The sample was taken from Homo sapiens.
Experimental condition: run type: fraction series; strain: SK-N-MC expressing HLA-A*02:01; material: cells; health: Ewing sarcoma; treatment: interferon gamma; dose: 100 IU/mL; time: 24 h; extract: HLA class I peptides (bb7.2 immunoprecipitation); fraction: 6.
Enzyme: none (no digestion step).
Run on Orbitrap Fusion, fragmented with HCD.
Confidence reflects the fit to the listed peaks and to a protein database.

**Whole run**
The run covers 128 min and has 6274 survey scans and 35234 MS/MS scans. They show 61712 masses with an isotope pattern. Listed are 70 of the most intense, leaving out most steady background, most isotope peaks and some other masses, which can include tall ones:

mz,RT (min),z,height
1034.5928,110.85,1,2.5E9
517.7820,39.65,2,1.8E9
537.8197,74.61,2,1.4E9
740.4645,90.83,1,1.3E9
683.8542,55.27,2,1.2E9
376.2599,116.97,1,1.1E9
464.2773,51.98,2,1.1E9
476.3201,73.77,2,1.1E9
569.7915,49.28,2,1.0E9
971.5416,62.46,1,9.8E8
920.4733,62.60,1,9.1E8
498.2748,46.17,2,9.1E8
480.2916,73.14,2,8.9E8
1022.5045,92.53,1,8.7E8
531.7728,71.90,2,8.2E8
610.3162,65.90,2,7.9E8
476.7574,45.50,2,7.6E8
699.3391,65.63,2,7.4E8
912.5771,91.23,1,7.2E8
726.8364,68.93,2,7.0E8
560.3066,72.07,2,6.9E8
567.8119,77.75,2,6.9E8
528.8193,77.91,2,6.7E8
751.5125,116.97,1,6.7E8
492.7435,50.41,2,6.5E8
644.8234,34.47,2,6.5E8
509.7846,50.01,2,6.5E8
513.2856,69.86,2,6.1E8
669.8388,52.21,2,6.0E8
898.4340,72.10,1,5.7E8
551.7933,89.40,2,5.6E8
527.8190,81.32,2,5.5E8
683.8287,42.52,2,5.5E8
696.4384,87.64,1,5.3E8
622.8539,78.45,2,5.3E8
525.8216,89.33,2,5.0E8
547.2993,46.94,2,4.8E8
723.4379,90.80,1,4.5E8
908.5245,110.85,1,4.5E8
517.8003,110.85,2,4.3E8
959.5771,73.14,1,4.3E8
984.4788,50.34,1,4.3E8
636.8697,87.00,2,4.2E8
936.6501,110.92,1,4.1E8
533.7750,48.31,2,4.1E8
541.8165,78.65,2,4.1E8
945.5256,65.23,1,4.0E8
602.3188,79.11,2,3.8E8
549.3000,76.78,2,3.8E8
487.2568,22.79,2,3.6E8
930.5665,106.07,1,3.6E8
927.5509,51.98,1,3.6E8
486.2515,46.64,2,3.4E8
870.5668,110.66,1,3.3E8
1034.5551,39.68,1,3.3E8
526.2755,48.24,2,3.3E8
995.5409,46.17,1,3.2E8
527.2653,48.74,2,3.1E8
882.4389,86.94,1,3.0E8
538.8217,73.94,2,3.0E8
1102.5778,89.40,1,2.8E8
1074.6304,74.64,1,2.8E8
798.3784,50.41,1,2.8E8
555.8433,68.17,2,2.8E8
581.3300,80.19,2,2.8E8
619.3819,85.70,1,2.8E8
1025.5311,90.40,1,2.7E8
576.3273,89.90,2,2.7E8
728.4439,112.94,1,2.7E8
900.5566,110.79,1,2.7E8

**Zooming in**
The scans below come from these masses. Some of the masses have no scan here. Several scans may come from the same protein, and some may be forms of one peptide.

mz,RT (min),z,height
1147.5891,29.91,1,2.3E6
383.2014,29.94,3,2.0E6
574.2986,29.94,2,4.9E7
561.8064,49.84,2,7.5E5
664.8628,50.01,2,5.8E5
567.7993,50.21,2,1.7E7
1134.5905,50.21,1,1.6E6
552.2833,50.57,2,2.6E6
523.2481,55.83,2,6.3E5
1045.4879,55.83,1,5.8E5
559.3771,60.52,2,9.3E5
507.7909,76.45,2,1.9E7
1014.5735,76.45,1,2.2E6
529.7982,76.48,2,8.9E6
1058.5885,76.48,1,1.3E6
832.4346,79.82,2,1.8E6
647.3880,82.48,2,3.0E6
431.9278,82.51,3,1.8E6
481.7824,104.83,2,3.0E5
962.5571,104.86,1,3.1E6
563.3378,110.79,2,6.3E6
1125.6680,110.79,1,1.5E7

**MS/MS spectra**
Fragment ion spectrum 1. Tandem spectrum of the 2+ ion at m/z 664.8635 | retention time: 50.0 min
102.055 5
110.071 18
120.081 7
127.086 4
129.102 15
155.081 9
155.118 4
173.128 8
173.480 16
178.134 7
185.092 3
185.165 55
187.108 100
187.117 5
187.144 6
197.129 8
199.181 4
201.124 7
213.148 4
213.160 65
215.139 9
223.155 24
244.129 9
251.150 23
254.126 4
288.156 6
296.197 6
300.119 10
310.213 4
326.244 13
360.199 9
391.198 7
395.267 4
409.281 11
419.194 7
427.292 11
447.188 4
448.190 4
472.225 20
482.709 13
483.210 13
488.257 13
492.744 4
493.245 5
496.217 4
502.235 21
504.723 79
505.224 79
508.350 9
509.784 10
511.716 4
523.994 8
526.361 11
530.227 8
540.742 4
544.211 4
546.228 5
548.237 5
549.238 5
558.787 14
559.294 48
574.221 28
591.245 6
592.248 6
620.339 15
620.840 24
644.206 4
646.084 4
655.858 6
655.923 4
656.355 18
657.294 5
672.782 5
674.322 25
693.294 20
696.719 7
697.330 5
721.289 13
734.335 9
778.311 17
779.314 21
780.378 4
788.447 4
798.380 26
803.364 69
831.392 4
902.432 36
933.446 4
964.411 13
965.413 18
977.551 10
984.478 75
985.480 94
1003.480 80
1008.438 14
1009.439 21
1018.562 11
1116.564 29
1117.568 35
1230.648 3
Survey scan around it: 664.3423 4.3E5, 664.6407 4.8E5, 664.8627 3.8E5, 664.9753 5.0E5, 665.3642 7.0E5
Best hit: VLITVEDAQNRA
Reliability: 99%
Also possible: none found
Ions assigned: imm(E) = 102.06, a2 = 185.17, b2 = 213.16, b3 = 326.24, y3 = 360.20, b4-H2O = 409.28, b4 = 427.29, y4 = 488.26, b5-H2O = 508.35, b5 = 526.36, y10 2+ = 558.79, y5 = 559.29, b11 2+ = 620.34, parent-H2O 2+ = 655.86, parent-NH3 2+ = 656.36, y6-NH3 = 657.29, y6 = 674.32, y7 = 803.36, y8 = 902.43, y9 = 1003.48, y10 = 1116.56, y10 isotope = 1117.57

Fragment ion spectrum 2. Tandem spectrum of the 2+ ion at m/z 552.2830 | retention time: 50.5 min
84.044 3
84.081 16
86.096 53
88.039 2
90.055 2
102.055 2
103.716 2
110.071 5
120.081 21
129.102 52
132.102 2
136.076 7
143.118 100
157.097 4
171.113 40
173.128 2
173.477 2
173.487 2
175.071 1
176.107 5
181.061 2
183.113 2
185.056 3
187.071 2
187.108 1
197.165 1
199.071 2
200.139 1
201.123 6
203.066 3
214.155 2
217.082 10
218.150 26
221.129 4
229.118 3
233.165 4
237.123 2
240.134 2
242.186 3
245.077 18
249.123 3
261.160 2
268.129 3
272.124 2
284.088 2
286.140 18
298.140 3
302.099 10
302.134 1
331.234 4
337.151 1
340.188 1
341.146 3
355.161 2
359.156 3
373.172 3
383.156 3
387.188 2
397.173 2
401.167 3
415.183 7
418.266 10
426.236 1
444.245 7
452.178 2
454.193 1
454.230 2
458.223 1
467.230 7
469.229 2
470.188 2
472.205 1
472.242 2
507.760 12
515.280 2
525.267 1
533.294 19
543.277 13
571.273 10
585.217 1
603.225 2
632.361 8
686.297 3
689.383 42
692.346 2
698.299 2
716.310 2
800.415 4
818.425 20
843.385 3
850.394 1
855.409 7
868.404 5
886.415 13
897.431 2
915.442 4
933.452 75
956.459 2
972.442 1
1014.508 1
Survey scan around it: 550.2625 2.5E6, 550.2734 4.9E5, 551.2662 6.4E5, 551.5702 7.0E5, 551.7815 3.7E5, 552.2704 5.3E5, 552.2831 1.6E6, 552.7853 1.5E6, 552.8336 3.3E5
Best hit: GLDEGVDSLKA
Reliability: 99%
Also possible: none found
Ions assigned: imm(E-H2O) = 84.04, imm(K-NH3) = 84.08, imm(L/I) = 86.10, imm(D) = 88.04, y1 = 90.06, imm(E) = 102.06, internal GV-CO = 129.10, a2 = 143.12, internal GV = 157.10, b2 = 171.11, internal DS-CO = 175.07, internal DS-H2O = 185.06, internal EG = 187.07, y2-H2O = 200.14, y2-NH3 = 201.12, internal DS = 203.07, internal DE-CO = 217.08, y2 = 218.15, internal LD = 229.12, internal LK = 242.19, internal DE = 245.08, b3-H2O = 268.13, internal GVD = 272.12, internal DEG-H2O = 284.09, b3 = 286.14, internal DEG = 302.10, internal VDS = 302.13, y3 = 331.23, internal GVDS = 359.16, a4 = 387.19, b4-H2O = 397.17, internal DEGV = 401.17, b4 = 415.18, y4 = 418.27, internal DSLK = 444.25, b5-H2O = 454.19, y9-H2O 2+ = 458.22, y9 2+ = 467.23, b5 = 472.21, b10 2+ = 507.76, y5-H2O = 515.28, y5 = 533.29, parent-H2O 2+ = 543.28, b6 = 571.27, y6 = 632.36, b7 = 686.30, y7 = 689.38, y8-H2O = 800.42, y8 = 818.43, b9-H2O = 868.40, b9 = 886.42, y9-H2O = 915.44, y9 = 933.45, b10 = 1014.51

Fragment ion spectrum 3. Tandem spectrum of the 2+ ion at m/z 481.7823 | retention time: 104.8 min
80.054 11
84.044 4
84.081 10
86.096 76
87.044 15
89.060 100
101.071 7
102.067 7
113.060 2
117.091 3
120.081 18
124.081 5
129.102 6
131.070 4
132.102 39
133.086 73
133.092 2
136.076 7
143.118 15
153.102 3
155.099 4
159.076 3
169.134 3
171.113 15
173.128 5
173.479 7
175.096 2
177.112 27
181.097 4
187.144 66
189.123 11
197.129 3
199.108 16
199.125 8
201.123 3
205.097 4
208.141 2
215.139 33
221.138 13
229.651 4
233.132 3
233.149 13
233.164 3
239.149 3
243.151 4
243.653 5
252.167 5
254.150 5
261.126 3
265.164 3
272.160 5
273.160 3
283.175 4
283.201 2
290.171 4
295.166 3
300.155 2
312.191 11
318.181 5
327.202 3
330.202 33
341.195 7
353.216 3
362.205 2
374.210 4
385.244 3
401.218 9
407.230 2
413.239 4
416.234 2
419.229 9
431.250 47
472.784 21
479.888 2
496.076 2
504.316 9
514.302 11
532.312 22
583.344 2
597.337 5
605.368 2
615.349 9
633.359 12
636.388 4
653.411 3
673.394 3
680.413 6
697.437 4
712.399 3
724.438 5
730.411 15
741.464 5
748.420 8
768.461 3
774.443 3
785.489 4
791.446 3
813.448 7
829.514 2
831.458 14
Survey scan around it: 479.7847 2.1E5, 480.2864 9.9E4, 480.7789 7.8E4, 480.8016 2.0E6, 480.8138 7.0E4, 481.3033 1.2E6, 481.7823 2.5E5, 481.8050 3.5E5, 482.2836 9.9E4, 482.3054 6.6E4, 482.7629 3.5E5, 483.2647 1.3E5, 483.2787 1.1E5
Best hit: TLFGLTPTL
Reliability: 99%
Also possible: none found
Ions assigned: imm(L/I) = 86.10, imm(F) = 120.08, y1 = 132.10, internal GL-CO = 143.12, internal GL = 171.11, internal TP-H2O = 181.10, a2 = 187.14, b2-H2O = 197.13, internal TP = 199.11, internal FG = 205.10, b2 = 215.14, y2 = 233.15, internal GLT-H2O = 254.15, internal GLT = 272.16, internal TPT = 300.16, y3-H2O = 312.19, internal LFG = 318.18, y3 = 330.20, b3 = 362.21, b4-H2O = 401.22, y4-H2O = 413.24, b4 = 419.23, y4 = 431.25, a5 = 504.32, b5-H2O = 514.30, b5 = 532.31, y6-H2O = 583.34, a6 = 605.37, b6-H2O = 615.35, b6 = 633.36, b7-H2O = 712.40, b7 = 730.41, y7 = 748.42, b8-H2O = 813.45, b8 = 831.46

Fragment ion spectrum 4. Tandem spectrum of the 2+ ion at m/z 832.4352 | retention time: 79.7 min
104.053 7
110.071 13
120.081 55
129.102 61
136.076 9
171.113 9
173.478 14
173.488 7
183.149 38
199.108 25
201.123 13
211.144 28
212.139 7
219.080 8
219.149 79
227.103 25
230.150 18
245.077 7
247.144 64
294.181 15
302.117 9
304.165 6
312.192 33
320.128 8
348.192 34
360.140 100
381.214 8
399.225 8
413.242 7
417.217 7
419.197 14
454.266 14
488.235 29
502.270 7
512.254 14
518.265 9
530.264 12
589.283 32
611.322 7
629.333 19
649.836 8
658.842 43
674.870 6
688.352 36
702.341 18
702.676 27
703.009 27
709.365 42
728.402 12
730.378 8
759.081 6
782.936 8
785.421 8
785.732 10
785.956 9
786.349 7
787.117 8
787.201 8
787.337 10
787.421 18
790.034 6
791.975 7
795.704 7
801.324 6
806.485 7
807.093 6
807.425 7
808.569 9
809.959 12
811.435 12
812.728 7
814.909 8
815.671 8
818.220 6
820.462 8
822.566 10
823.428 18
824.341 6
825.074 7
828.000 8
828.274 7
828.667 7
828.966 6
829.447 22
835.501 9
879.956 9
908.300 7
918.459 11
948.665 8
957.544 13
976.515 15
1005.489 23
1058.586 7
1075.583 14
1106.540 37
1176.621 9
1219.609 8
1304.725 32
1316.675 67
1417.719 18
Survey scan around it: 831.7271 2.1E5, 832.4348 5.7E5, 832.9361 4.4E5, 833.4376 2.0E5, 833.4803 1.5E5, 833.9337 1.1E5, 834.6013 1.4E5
Best hit: no peptide assigned

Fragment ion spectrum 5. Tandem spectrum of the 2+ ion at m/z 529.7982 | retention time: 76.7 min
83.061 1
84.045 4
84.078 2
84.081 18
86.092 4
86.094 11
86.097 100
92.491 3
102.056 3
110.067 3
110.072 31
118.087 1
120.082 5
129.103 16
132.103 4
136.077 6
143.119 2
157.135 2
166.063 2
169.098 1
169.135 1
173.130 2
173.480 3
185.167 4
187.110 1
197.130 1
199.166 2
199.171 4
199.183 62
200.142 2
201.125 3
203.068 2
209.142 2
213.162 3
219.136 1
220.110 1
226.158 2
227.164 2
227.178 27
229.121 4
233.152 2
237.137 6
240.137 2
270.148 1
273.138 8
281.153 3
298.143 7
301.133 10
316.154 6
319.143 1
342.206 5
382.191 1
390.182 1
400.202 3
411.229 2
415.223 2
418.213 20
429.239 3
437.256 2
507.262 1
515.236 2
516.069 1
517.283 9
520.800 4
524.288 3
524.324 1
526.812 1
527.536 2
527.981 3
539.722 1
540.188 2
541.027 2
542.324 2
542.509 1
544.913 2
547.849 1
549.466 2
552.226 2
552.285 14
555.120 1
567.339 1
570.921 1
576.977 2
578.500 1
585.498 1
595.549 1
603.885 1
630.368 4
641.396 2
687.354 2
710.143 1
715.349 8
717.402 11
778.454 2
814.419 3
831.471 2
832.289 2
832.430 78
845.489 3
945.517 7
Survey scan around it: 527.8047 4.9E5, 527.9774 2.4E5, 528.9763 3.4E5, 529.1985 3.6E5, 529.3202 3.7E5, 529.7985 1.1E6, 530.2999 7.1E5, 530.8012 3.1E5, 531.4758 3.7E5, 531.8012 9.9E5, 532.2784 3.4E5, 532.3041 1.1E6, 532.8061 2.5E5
Best hit: LIDSLVHYV
Reliability: 99%
Also possible: none found
Ions assigned: imm(L/I) = 86.10, imm(H) = 110.07, y1 = 118.09, imm(Y) = 136.08, internal SL-CO = 173.13, internal LV-CO = 185.17, a2 = 199.18, internal SL = 201.13, internal DS = 203.07, internal VH-CO = 209.14, internal LV = 213.16, b2 = 227.18, internal ID = 229.12, internal VH = 237.14, internal HY-CO = 273.14, y2 = 281.15, internal IDS-H2O = 298.14, internal HY = 301.13, internal IDS = 316.15, b3 = 342.21, y3-H2O = 400.20, b4-H2O = 411.23, internal DSLV = 415.22, y3 = 418.21, b4 = 429.24, internal SLVH = 437.26, y4 = 517.28, parent-H2O 2+ = 520.80, b5 = 542.32, y5 = 630.37, b6 = 641.40, y6 = 717.40, b7 = 778.45, y7-H2O = 814.42, y7 = 832.43, y8 = 945.52

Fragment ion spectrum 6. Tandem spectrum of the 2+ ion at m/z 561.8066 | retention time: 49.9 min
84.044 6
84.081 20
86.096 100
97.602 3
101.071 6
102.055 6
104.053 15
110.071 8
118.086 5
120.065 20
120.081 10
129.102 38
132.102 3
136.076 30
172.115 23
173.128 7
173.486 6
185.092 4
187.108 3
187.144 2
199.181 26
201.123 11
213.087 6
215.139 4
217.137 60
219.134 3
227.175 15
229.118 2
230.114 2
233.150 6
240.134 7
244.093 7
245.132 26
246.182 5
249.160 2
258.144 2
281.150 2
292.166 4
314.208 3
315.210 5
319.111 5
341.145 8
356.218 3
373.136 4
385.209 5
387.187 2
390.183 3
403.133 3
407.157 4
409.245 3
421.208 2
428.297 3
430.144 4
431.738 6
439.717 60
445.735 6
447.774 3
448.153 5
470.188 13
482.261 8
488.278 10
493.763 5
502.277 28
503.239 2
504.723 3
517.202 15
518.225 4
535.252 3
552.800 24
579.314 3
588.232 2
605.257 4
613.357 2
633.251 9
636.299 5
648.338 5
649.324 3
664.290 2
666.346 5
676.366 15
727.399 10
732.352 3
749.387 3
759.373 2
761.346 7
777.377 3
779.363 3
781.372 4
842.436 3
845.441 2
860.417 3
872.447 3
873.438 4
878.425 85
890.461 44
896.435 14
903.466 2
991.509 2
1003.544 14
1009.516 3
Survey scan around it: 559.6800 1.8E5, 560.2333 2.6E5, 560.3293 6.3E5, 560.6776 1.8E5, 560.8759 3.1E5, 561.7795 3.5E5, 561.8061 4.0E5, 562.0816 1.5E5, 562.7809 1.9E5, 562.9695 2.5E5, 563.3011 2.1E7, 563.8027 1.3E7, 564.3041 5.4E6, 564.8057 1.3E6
Best hit: LLEKENYLT
Reliability: 99%
Also possible: none found
Ions assigned: imm(E-H2O) = 84.04, imm(K-NH3) = 84.08, imm(L/I) = 86.10, y1-H2O = 102.06, y1 = 120.07, imm(Y) = 136.08, a2 = 199.18, y2-H2O = 215.14, b2 = 227.18, y2 = 233.15, internal EK-H2O = 240.13, internal EN = 244.09, internal EK = 258.14, b3 = 356.22, internal EKE = 387.19, internal ENY = 407.16, y7-H2O 2+ = 439.72, b7 2+ = 445.74, b8-NH3 2+ = 493.76, b8 2+ = 502.28, internal KENY = 535.25, parent-H2O 2+ = 552.80, b5 = 613.36, b6 = 727.40, y6-H2O = 749.39, b7-H2O = 872.45, b7-NH3 = 873.44, y7-H2O = 878.43, b7 = 890.46, y7 = 896.44, y8-H2O = 991.51, b8 = 1003.54, y8 = 1009.52

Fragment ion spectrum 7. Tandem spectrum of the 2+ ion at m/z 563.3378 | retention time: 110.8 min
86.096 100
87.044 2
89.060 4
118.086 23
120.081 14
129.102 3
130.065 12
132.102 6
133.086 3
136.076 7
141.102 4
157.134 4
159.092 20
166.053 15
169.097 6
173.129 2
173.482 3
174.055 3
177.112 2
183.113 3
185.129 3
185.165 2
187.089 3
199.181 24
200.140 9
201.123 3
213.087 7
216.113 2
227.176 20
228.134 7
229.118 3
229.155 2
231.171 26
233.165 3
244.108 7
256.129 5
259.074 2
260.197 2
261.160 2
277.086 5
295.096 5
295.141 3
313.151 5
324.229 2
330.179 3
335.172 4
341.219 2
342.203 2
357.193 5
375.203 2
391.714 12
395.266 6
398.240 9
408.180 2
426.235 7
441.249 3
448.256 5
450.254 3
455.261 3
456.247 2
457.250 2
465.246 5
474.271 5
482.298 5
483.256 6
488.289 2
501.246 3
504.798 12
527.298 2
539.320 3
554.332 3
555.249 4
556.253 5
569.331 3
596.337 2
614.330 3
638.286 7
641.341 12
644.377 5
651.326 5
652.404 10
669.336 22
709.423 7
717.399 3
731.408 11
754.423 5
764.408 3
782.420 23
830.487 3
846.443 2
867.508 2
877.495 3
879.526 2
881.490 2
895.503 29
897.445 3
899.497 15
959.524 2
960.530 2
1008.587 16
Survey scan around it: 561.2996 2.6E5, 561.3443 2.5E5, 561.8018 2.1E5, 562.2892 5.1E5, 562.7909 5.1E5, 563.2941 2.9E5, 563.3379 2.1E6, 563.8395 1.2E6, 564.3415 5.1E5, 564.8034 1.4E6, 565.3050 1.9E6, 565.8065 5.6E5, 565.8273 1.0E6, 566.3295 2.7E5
Best hit: LLPASGLGWLV
Reliability: 99%
Also possible: none found
Ions assigned: imm(L/I) = 86.10, y1 = 118.09, internal PA-CO = 141.10, imm(W) = 159.09, internal PA = 169.10, a2 = 199.18, internal GW-CO = 216.11, b2 = 227.18, internal GLG = 228.13, y2 = 231.17, internal GW = 244.11, internal PAS = 256.13, internal PASG = 313.15, b3 = 324.23, internal LGW = 357.19, b4 = 395.27, internal PASGL = 426.24, y4 = 474.27, b5 = 482.30, internal PASGLG = 483.26, b6 = 539.32, parent-H2O 2+ = 554.33, y6 = 644.38, b7 = 652.40, b8 = 709.42, y7 = 731.41, a9 = 867.51, b9-H2O = 877.50, y9-H2O = 881.49, b9 = 895.50, y9 = 899.50, b10 = 1008.59

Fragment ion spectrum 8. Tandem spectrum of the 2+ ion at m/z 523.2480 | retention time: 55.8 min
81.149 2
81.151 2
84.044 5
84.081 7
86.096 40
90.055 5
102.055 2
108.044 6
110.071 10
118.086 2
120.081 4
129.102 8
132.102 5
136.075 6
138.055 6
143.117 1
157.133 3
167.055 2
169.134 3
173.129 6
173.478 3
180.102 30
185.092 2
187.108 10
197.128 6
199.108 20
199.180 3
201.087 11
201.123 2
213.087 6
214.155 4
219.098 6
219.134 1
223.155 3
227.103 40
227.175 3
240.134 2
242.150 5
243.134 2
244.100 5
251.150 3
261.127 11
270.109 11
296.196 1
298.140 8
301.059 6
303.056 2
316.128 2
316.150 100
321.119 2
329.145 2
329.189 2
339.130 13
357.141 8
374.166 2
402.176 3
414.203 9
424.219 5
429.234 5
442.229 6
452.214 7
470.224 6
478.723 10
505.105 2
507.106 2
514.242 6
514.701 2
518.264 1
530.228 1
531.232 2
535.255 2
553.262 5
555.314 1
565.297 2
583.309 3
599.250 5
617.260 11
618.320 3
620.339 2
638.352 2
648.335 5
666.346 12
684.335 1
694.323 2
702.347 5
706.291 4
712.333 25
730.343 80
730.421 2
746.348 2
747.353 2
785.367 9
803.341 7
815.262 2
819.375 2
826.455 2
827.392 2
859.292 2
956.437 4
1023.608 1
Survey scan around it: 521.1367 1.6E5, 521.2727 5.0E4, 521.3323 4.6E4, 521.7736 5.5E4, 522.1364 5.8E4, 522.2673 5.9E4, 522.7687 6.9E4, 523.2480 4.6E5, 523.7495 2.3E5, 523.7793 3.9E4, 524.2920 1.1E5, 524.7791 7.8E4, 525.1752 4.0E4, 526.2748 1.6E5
Best hit: LM(+15.99)PDGSLPEA
Reliability: 99%
Also possible: none found
Ions assigned: imm(E-H2O) = 84.04, imm(L/I) = 86.10, y1 = 90.06, imm(E) = 102.06, internal SL-CO = 173.13, internal PD-CO = 185.09, b2-CH4SO = 197.13, internal PE-CO = 199.11, y2-H2O = 201.09, internal SL = 201.12, internal PD = 213.09, y2 = 219.10, internal PE = 227.10, b2 = 261.13, internal PDG = 270.11, y3-H2O = 298.14, y3 = 316.15, internal PDGS = 357.14, y4 = 429.23, internal PDGSL = 470.22, parent-H2O 2+ = 514.24, b5 = 530.23, b6-CH4SO = 553.26, b6-H2O = 599.25, b6 = 617.26, b7-CH4SO = 666.35, a7 = 702.35, b7-H2O = 712.33, b7 = 730.34, y8 = 785.37, b8 = 827.39, b9 = 956.44

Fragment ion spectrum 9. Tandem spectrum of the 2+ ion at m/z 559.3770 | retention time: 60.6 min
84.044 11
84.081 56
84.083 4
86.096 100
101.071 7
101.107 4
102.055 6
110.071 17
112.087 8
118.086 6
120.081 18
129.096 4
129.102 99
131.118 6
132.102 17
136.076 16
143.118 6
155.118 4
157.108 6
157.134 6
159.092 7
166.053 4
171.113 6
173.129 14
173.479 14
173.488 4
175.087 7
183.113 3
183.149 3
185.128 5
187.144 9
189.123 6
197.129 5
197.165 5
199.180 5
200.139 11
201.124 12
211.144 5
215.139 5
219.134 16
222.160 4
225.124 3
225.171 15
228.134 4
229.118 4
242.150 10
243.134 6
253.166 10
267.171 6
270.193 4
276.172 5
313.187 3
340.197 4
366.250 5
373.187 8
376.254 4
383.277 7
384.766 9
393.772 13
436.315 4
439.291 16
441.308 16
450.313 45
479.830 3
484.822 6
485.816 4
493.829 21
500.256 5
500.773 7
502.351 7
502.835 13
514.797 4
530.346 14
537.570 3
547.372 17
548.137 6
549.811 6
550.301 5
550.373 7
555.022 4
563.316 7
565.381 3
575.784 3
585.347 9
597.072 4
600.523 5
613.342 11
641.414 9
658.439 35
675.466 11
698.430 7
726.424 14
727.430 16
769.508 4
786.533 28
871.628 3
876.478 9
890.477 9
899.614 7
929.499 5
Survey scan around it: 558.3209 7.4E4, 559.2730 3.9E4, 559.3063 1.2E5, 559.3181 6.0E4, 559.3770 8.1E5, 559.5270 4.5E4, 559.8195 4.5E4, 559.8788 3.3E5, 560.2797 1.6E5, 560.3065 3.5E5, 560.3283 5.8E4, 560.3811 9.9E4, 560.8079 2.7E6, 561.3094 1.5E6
Best hit: RLLFKKISL
Reliability: 99%
Also possible: none found
Ions assigned: imm(K-NH3) = 84.08, imm(L/I) = 86.10, imm(K) = 101.11, imm(R-NH3) = 112.09, imm(F) = 120.08, y1 = 132.10, y2-H2O = 201.12, y2 = 219.13, b2-NH3 = 253.17, b2 = 270.19, b3-NH3 = 366.25, b3 = 383.28, b6-H2O 2+ = 384.77, b6 2+ = 393.77, b7-H2O 2+ = 441.31, b7 2+ = 450.31, b8-H2O 2+ = 484.82, b8 2+ = 493.83, a4 = 502.35, b4 = 530.35, parent-H2O 2+ = 550.37, b5-NH3 = 641.41, b5 = 658.44, b6-NH3 = 769.51, b6 = 786.53, a7 = 871.63, b7 = 899.61

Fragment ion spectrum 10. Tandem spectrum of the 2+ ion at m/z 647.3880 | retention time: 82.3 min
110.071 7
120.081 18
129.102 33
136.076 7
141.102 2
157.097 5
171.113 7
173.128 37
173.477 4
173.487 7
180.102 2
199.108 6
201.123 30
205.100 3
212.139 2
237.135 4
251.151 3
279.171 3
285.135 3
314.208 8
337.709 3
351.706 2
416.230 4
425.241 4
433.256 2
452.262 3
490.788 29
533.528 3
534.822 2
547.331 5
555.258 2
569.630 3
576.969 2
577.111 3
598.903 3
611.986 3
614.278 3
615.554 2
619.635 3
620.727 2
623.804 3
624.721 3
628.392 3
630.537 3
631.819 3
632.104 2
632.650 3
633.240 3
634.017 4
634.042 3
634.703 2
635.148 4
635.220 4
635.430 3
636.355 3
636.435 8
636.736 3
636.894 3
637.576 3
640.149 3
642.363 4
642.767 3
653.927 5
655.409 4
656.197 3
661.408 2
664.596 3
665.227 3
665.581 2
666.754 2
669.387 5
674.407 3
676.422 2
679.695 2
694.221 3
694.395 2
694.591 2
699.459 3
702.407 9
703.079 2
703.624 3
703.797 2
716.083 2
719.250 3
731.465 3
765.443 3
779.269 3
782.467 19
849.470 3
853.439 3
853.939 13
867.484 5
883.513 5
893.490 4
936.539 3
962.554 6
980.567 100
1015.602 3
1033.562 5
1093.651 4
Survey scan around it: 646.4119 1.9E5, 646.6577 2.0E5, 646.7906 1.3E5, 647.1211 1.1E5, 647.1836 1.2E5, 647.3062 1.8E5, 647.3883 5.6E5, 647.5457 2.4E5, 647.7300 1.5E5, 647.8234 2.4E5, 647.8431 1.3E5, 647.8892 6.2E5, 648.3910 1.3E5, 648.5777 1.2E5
Best hit: SLIPTPRLHFL
Reliability: 99%
Also possible: none found
Ions assigned: imm(H) = 110.07, imm(F) = 120.08, internal PT-CO = 171.11, a2 = 173.13, internal PT = 199.11, b2 = 201.12, internal LH = 251.15, y2 = 279.17, internal HF = 285.14, b3 = 314.21, y3 = 416.23, y7-H2O 2+ = 433.26, internal PTPR = 452.26, y8 2+ = 490.79, y9 2+ = 547.33, internal PTPRLH = 702.41, y6-NH3 = 765.44, y6 = 782.47, y7 = 883.51, y8-H2O = 962.55, y8 = 980.57, b9 = 1015.60, y9 = 1093.65

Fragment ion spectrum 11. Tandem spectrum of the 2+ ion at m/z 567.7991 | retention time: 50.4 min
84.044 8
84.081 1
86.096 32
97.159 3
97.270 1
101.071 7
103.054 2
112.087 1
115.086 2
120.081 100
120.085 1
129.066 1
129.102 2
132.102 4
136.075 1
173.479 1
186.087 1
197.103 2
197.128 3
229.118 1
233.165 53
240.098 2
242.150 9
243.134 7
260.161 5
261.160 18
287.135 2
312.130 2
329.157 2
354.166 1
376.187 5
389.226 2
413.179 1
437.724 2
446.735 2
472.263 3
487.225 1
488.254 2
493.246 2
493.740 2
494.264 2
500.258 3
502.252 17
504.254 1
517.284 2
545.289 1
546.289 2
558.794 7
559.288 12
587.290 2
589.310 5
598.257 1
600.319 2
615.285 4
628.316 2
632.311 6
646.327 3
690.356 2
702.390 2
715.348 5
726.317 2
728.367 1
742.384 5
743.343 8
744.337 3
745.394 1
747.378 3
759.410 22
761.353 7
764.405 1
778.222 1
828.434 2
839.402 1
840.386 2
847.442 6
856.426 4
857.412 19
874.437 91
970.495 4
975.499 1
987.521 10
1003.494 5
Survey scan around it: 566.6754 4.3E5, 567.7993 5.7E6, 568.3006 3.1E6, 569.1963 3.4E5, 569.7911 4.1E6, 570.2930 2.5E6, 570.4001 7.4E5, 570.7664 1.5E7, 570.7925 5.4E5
Best hit: FLDGRTGQQL
Reliability: 99%
Also possible: none found
Ions assigned: imm(Q-NH3) = 84.04, imm(L/I) = 86.10, imm(Q) = 101.07, imm(R-NH3) = 112.09, imm(F) = 120.08, y1 = 132.10, internal GQ = 186.09, internal LD = 229.12, a2 = 233.17, y2-H2O = 242.15, y2-NH3 = 243.13, y2 = 260.16, b2 = 261.16, internal TGQ = 287.14, internal DGR = 329.16, b3 = 376.19, y8 2+ = 437.72, b9-H2O 2+ = 493.25, b9-NH3 2+ = 493.74, y9 2+ = 494.26, b9 2+ = 502.25, y5 = 546.29, parent-H2O 2+ = 558.79, parent-NH3 2+ = 559.29, b5 = 589.31, b6 = 690.36, y6 = 702.39, y7-NH3 = 742.38, b7 = 747.38, y7 = 759.41, y8-H2O = 856.43, y8 = 874.44, y9-NH3 = 970.50, a9 = 975.50, y9 = 987.52, b9 = 1003.49

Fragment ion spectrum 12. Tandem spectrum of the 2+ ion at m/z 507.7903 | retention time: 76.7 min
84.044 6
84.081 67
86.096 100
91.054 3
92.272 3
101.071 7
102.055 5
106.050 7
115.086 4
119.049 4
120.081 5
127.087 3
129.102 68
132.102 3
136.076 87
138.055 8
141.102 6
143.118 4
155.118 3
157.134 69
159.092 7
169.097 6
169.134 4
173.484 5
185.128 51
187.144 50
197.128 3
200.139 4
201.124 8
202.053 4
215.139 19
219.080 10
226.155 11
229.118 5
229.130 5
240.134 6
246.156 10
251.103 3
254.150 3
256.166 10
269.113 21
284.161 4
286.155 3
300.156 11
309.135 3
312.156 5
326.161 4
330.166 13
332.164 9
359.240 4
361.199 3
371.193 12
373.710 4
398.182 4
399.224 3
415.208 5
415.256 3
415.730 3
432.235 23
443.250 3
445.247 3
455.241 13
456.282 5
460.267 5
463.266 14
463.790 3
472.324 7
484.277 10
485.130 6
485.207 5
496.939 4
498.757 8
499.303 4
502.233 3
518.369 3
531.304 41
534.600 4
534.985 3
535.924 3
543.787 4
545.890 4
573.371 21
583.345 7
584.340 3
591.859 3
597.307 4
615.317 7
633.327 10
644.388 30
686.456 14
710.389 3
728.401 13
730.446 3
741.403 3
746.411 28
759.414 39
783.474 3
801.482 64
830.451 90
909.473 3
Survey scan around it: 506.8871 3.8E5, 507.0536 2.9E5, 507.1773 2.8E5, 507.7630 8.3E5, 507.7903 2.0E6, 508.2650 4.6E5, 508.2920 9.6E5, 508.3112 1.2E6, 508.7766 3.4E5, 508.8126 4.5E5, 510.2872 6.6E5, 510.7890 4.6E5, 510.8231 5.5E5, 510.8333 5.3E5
Best hit: ALADIVWRA
Reliability: 99%
Also possible: none found
Ions assigned: imm(L/I) = 86.10, a2 = 157.13, imm(W) = 159.09, b2 = 185.13, internal DI-CO = 201.12, internal DI = 229.12, y2-NH3 = 229.13, y2 = 246.16, b3 = 256.17, internal VW = 286.16, internal LAD = 300.16, b4 = 371.19, internal ADIV = 399.22, y3-NH3 = 415.21, y7 2+ = 415.73, y3 = 432.24, a5 = 456.28, b8 2+ = 463.27, b5 = 484.28, y4 = 531.30, b6 = 583.35, y5 = 644.39, y6-H2O = 741.40, y6 = 759.41, y7 = 830.45
Further peaks fit a co-eluting peptide: TLDLTLIRA [z=2] - b2 = 215.14, b3 = 330.17, y3 = 359.24, b4 = 443.25, y4 = 472.32, y5 = 573.37, y6 = 686.46, y7 = 801.48

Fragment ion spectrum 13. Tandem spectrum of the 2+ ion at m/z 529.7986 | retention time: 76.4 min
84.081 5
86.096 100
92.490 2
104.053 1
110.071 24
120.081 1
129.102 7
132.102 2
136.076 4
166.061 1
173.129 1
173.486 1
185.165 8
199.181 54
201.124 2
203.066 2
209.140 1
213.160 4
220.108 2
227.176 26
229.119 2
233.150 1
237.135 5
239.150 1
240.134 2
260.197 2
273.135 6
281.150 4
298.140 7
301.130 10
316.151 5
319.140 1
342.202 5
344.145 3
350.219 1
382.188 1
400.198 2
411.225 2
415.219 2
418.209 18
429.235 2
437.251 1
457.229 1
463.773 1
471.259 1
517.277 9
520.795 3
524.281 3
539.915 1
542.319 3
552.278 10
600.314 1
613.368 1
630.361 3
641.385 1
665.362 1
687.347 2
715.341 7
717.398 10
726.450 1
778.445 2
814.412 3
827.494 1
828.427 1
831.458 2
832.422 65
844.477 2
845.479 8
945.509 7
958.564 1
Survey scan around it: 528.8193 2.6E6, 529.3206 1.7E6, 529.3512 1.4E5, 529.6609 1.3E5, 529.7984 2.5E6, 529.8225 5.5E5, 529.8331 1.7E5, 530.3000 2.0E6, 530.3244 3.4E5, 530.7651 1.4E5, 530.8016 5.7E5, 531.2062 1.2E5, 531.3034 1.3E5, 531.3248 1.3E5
The same precursor as scan 5 and at about the same time. Shared peaks include scan 5's b7, y2, y3, y4, y5, y6, y7 and y8.
Best hit: LIDSLVHYV
Reliability: 99%
Also possible: none found
Ions assigned: imm(L/I) = 86.10, imm(H) = 110.07, imm(Y) = 136.08, internal SL-CO = 173.13, internal LV-CO = 185.17, a2 = 199.18, internal SL = 201.12, internal DS = 203.07, internal VH-CO = 209.14, internal LV = 213.16, b2 = 227.18, internal ID = 229.12, internal VH = 237.14, internal HY-CO = 273.14, y2 = 281.15, internal IDS-H2O = 298.14, internal HY = 301.13, internal IDS = 316.15, b3 = 342.20, internal LVH = 350.22, y3-H2O = 400.20, b4-H2O = 411.23, internal DSLV = 415.22, y3 = 418.21, b4 = 429.24, internal SLVH = 437.25, b8 2+ = 471.26, y4 = 517.28, parent-H2O 2+ = 520.80, b5 = 542.32, y5 = 630.36, b6 = 641.39, y6 = 717.40, b7 = 778.45, y7-H2O = 814.41, y7 = 832.42, y8 = 945.51

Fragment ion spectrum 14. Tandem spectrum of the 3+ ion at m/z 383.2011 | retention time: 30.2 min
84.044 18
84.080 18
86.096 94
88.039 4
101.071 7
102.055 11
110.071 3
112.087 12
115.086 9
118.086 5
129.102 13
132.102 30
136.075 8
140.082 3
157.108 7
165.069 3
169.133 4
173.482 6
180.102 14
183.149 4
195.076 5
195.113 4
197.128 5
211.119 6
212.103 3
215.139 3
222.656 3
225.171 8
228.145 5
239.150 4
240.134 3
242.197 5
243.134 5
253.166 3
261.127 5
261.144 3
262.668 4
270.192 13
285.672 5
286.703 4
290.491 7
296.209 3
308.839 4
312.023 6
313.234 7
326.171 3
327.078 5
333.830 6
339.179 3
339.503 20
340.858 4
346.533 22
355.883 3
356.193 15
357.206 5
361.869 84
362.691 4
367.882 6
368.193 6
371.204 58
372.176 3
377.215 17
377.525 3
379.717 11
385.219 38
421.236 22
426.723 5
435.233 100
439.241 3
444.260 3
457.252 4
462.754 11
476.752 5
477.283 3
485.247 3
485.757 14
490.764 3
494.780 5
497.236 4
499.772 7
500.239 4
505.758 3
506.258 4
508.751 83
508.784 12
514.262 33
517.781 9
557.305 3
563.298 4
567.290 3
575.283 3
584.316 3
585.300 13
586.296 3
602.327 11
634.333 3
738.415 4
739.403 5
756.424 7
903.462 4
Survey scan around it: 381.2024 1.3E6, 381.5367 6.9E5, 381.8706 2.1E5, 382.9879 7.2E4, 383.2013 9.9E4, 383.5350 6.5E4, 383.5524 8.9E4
Best hit: RLDEARQM(+15.99)L
Reliability: 99%
Also possible: none found
Ions assigned: imm(E-H2O) = 84.04, imm(L/I) = 86.10, imm(D) = 88.04, imm(Q) = 101.07, imm(E) = 102.06, imm(R-NH3) = 112.09, y1 = 132.10, y2-CH4SO = 215.14, internal AR = 228.15, a2 = 242.20, b2-NH3 = 253.17, y2-H2O = 261.13, b2 = 270.19, parent-CH4SO 3+ = 361.87, b6-NH3 2+ = 362.69, b3-NH3 = 368.19, b6 2+ = 371.20, parent-NH3 3+ = 377.53, b3 = 385.22, b7-NH3 2+ = 426.72, b7 2+ = 435.23, internal EARQ = 485.25, b4-NH3 = 497.24, b8-NH3 2+ = 500.24, b8 2+ = 508.75, b4 = 514.26, a5 = 557.31, y4 = 563.30, b5-H2O = 567.29, b5 = 585.30, y5 = 634.33

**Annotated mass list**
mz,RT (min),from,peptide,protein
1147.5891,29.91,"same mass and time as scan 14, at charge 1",RLDEARQM(+15.99)L,NUP85
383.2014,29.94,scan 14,RLDEARQM(+15.99)L,NUP85
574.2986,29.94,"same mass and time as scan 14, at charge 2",RLDEARQM(+15.99)L,NUP85
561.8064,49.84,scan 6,LLEKENYLT,PKP2
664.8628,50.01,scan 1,VLITVEDAQNRA,QKI
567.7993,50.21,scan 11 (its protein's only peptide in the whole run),FLDGRTGQQL,ABI3BP (rests on one peptide)
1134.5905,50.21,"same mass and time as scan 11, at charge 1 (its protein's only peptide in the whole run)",FLDGRTGQQL,ABI3BP (rests on one peptide)
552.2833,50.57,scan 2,GLDEGVDSLKA,DNAJC9
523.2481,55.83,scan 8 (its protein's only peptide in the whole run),LM(+15.99)PDGSLPEA,SMPD1 (rests on one peptide)
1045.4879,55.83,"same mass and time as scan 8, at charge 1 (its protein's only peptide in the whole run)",LM(+15.99)PDGSLPEA,SMPD1 (rests on one peptide)
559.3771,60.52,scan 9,RLLFKKISL,DNAJC9
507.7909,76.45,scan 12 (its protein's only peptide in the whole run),ALADIVWRA,MINDY4 (rests on one peptide)
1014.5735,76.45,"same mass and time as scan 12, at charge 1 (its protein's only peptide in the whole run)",ALADIVWRA,MINDY4 (rests on one peptide)
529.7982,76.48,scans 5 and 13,LIDSLVHYV,PKP2
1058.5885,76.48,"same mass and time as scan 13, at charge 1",LIDSLVHYV,PKP2
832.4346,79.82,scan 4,no label,-
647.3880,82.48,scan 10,SLIPTPRLHFL,TUBG2 (or a close relative)
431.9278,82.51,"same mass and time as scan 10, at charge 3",SLIPTPRLHFL,TUBG2 (or a close relative)
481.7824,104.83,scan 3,TLFGLTPTL,SCAP
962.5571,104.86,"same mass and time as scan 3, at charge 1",TLFGLTPTL,SCAP
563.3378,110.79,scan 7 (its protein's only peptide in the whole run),LLPASGLGWLV,ATF5 (rests on one peptide)
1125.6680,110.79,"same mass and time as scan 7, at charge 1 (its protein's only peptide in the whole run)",LLPASGLGWLV,ATF5 (rests on one peptide)

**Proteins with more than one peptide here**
- Scans 2 and 9: 2 peptides of DnaJ homolog subfamily C member 9 (DNAJC9, Q8WXX5). These scans cover residues 102-110 and 208-218 of its 260 residues.
- Scans 5, 6 and 13: 2 peptides of Plakophilin-2 (PKP2, Q99959). These scans cover residues 255-263 and 582-590 of its 881 residues.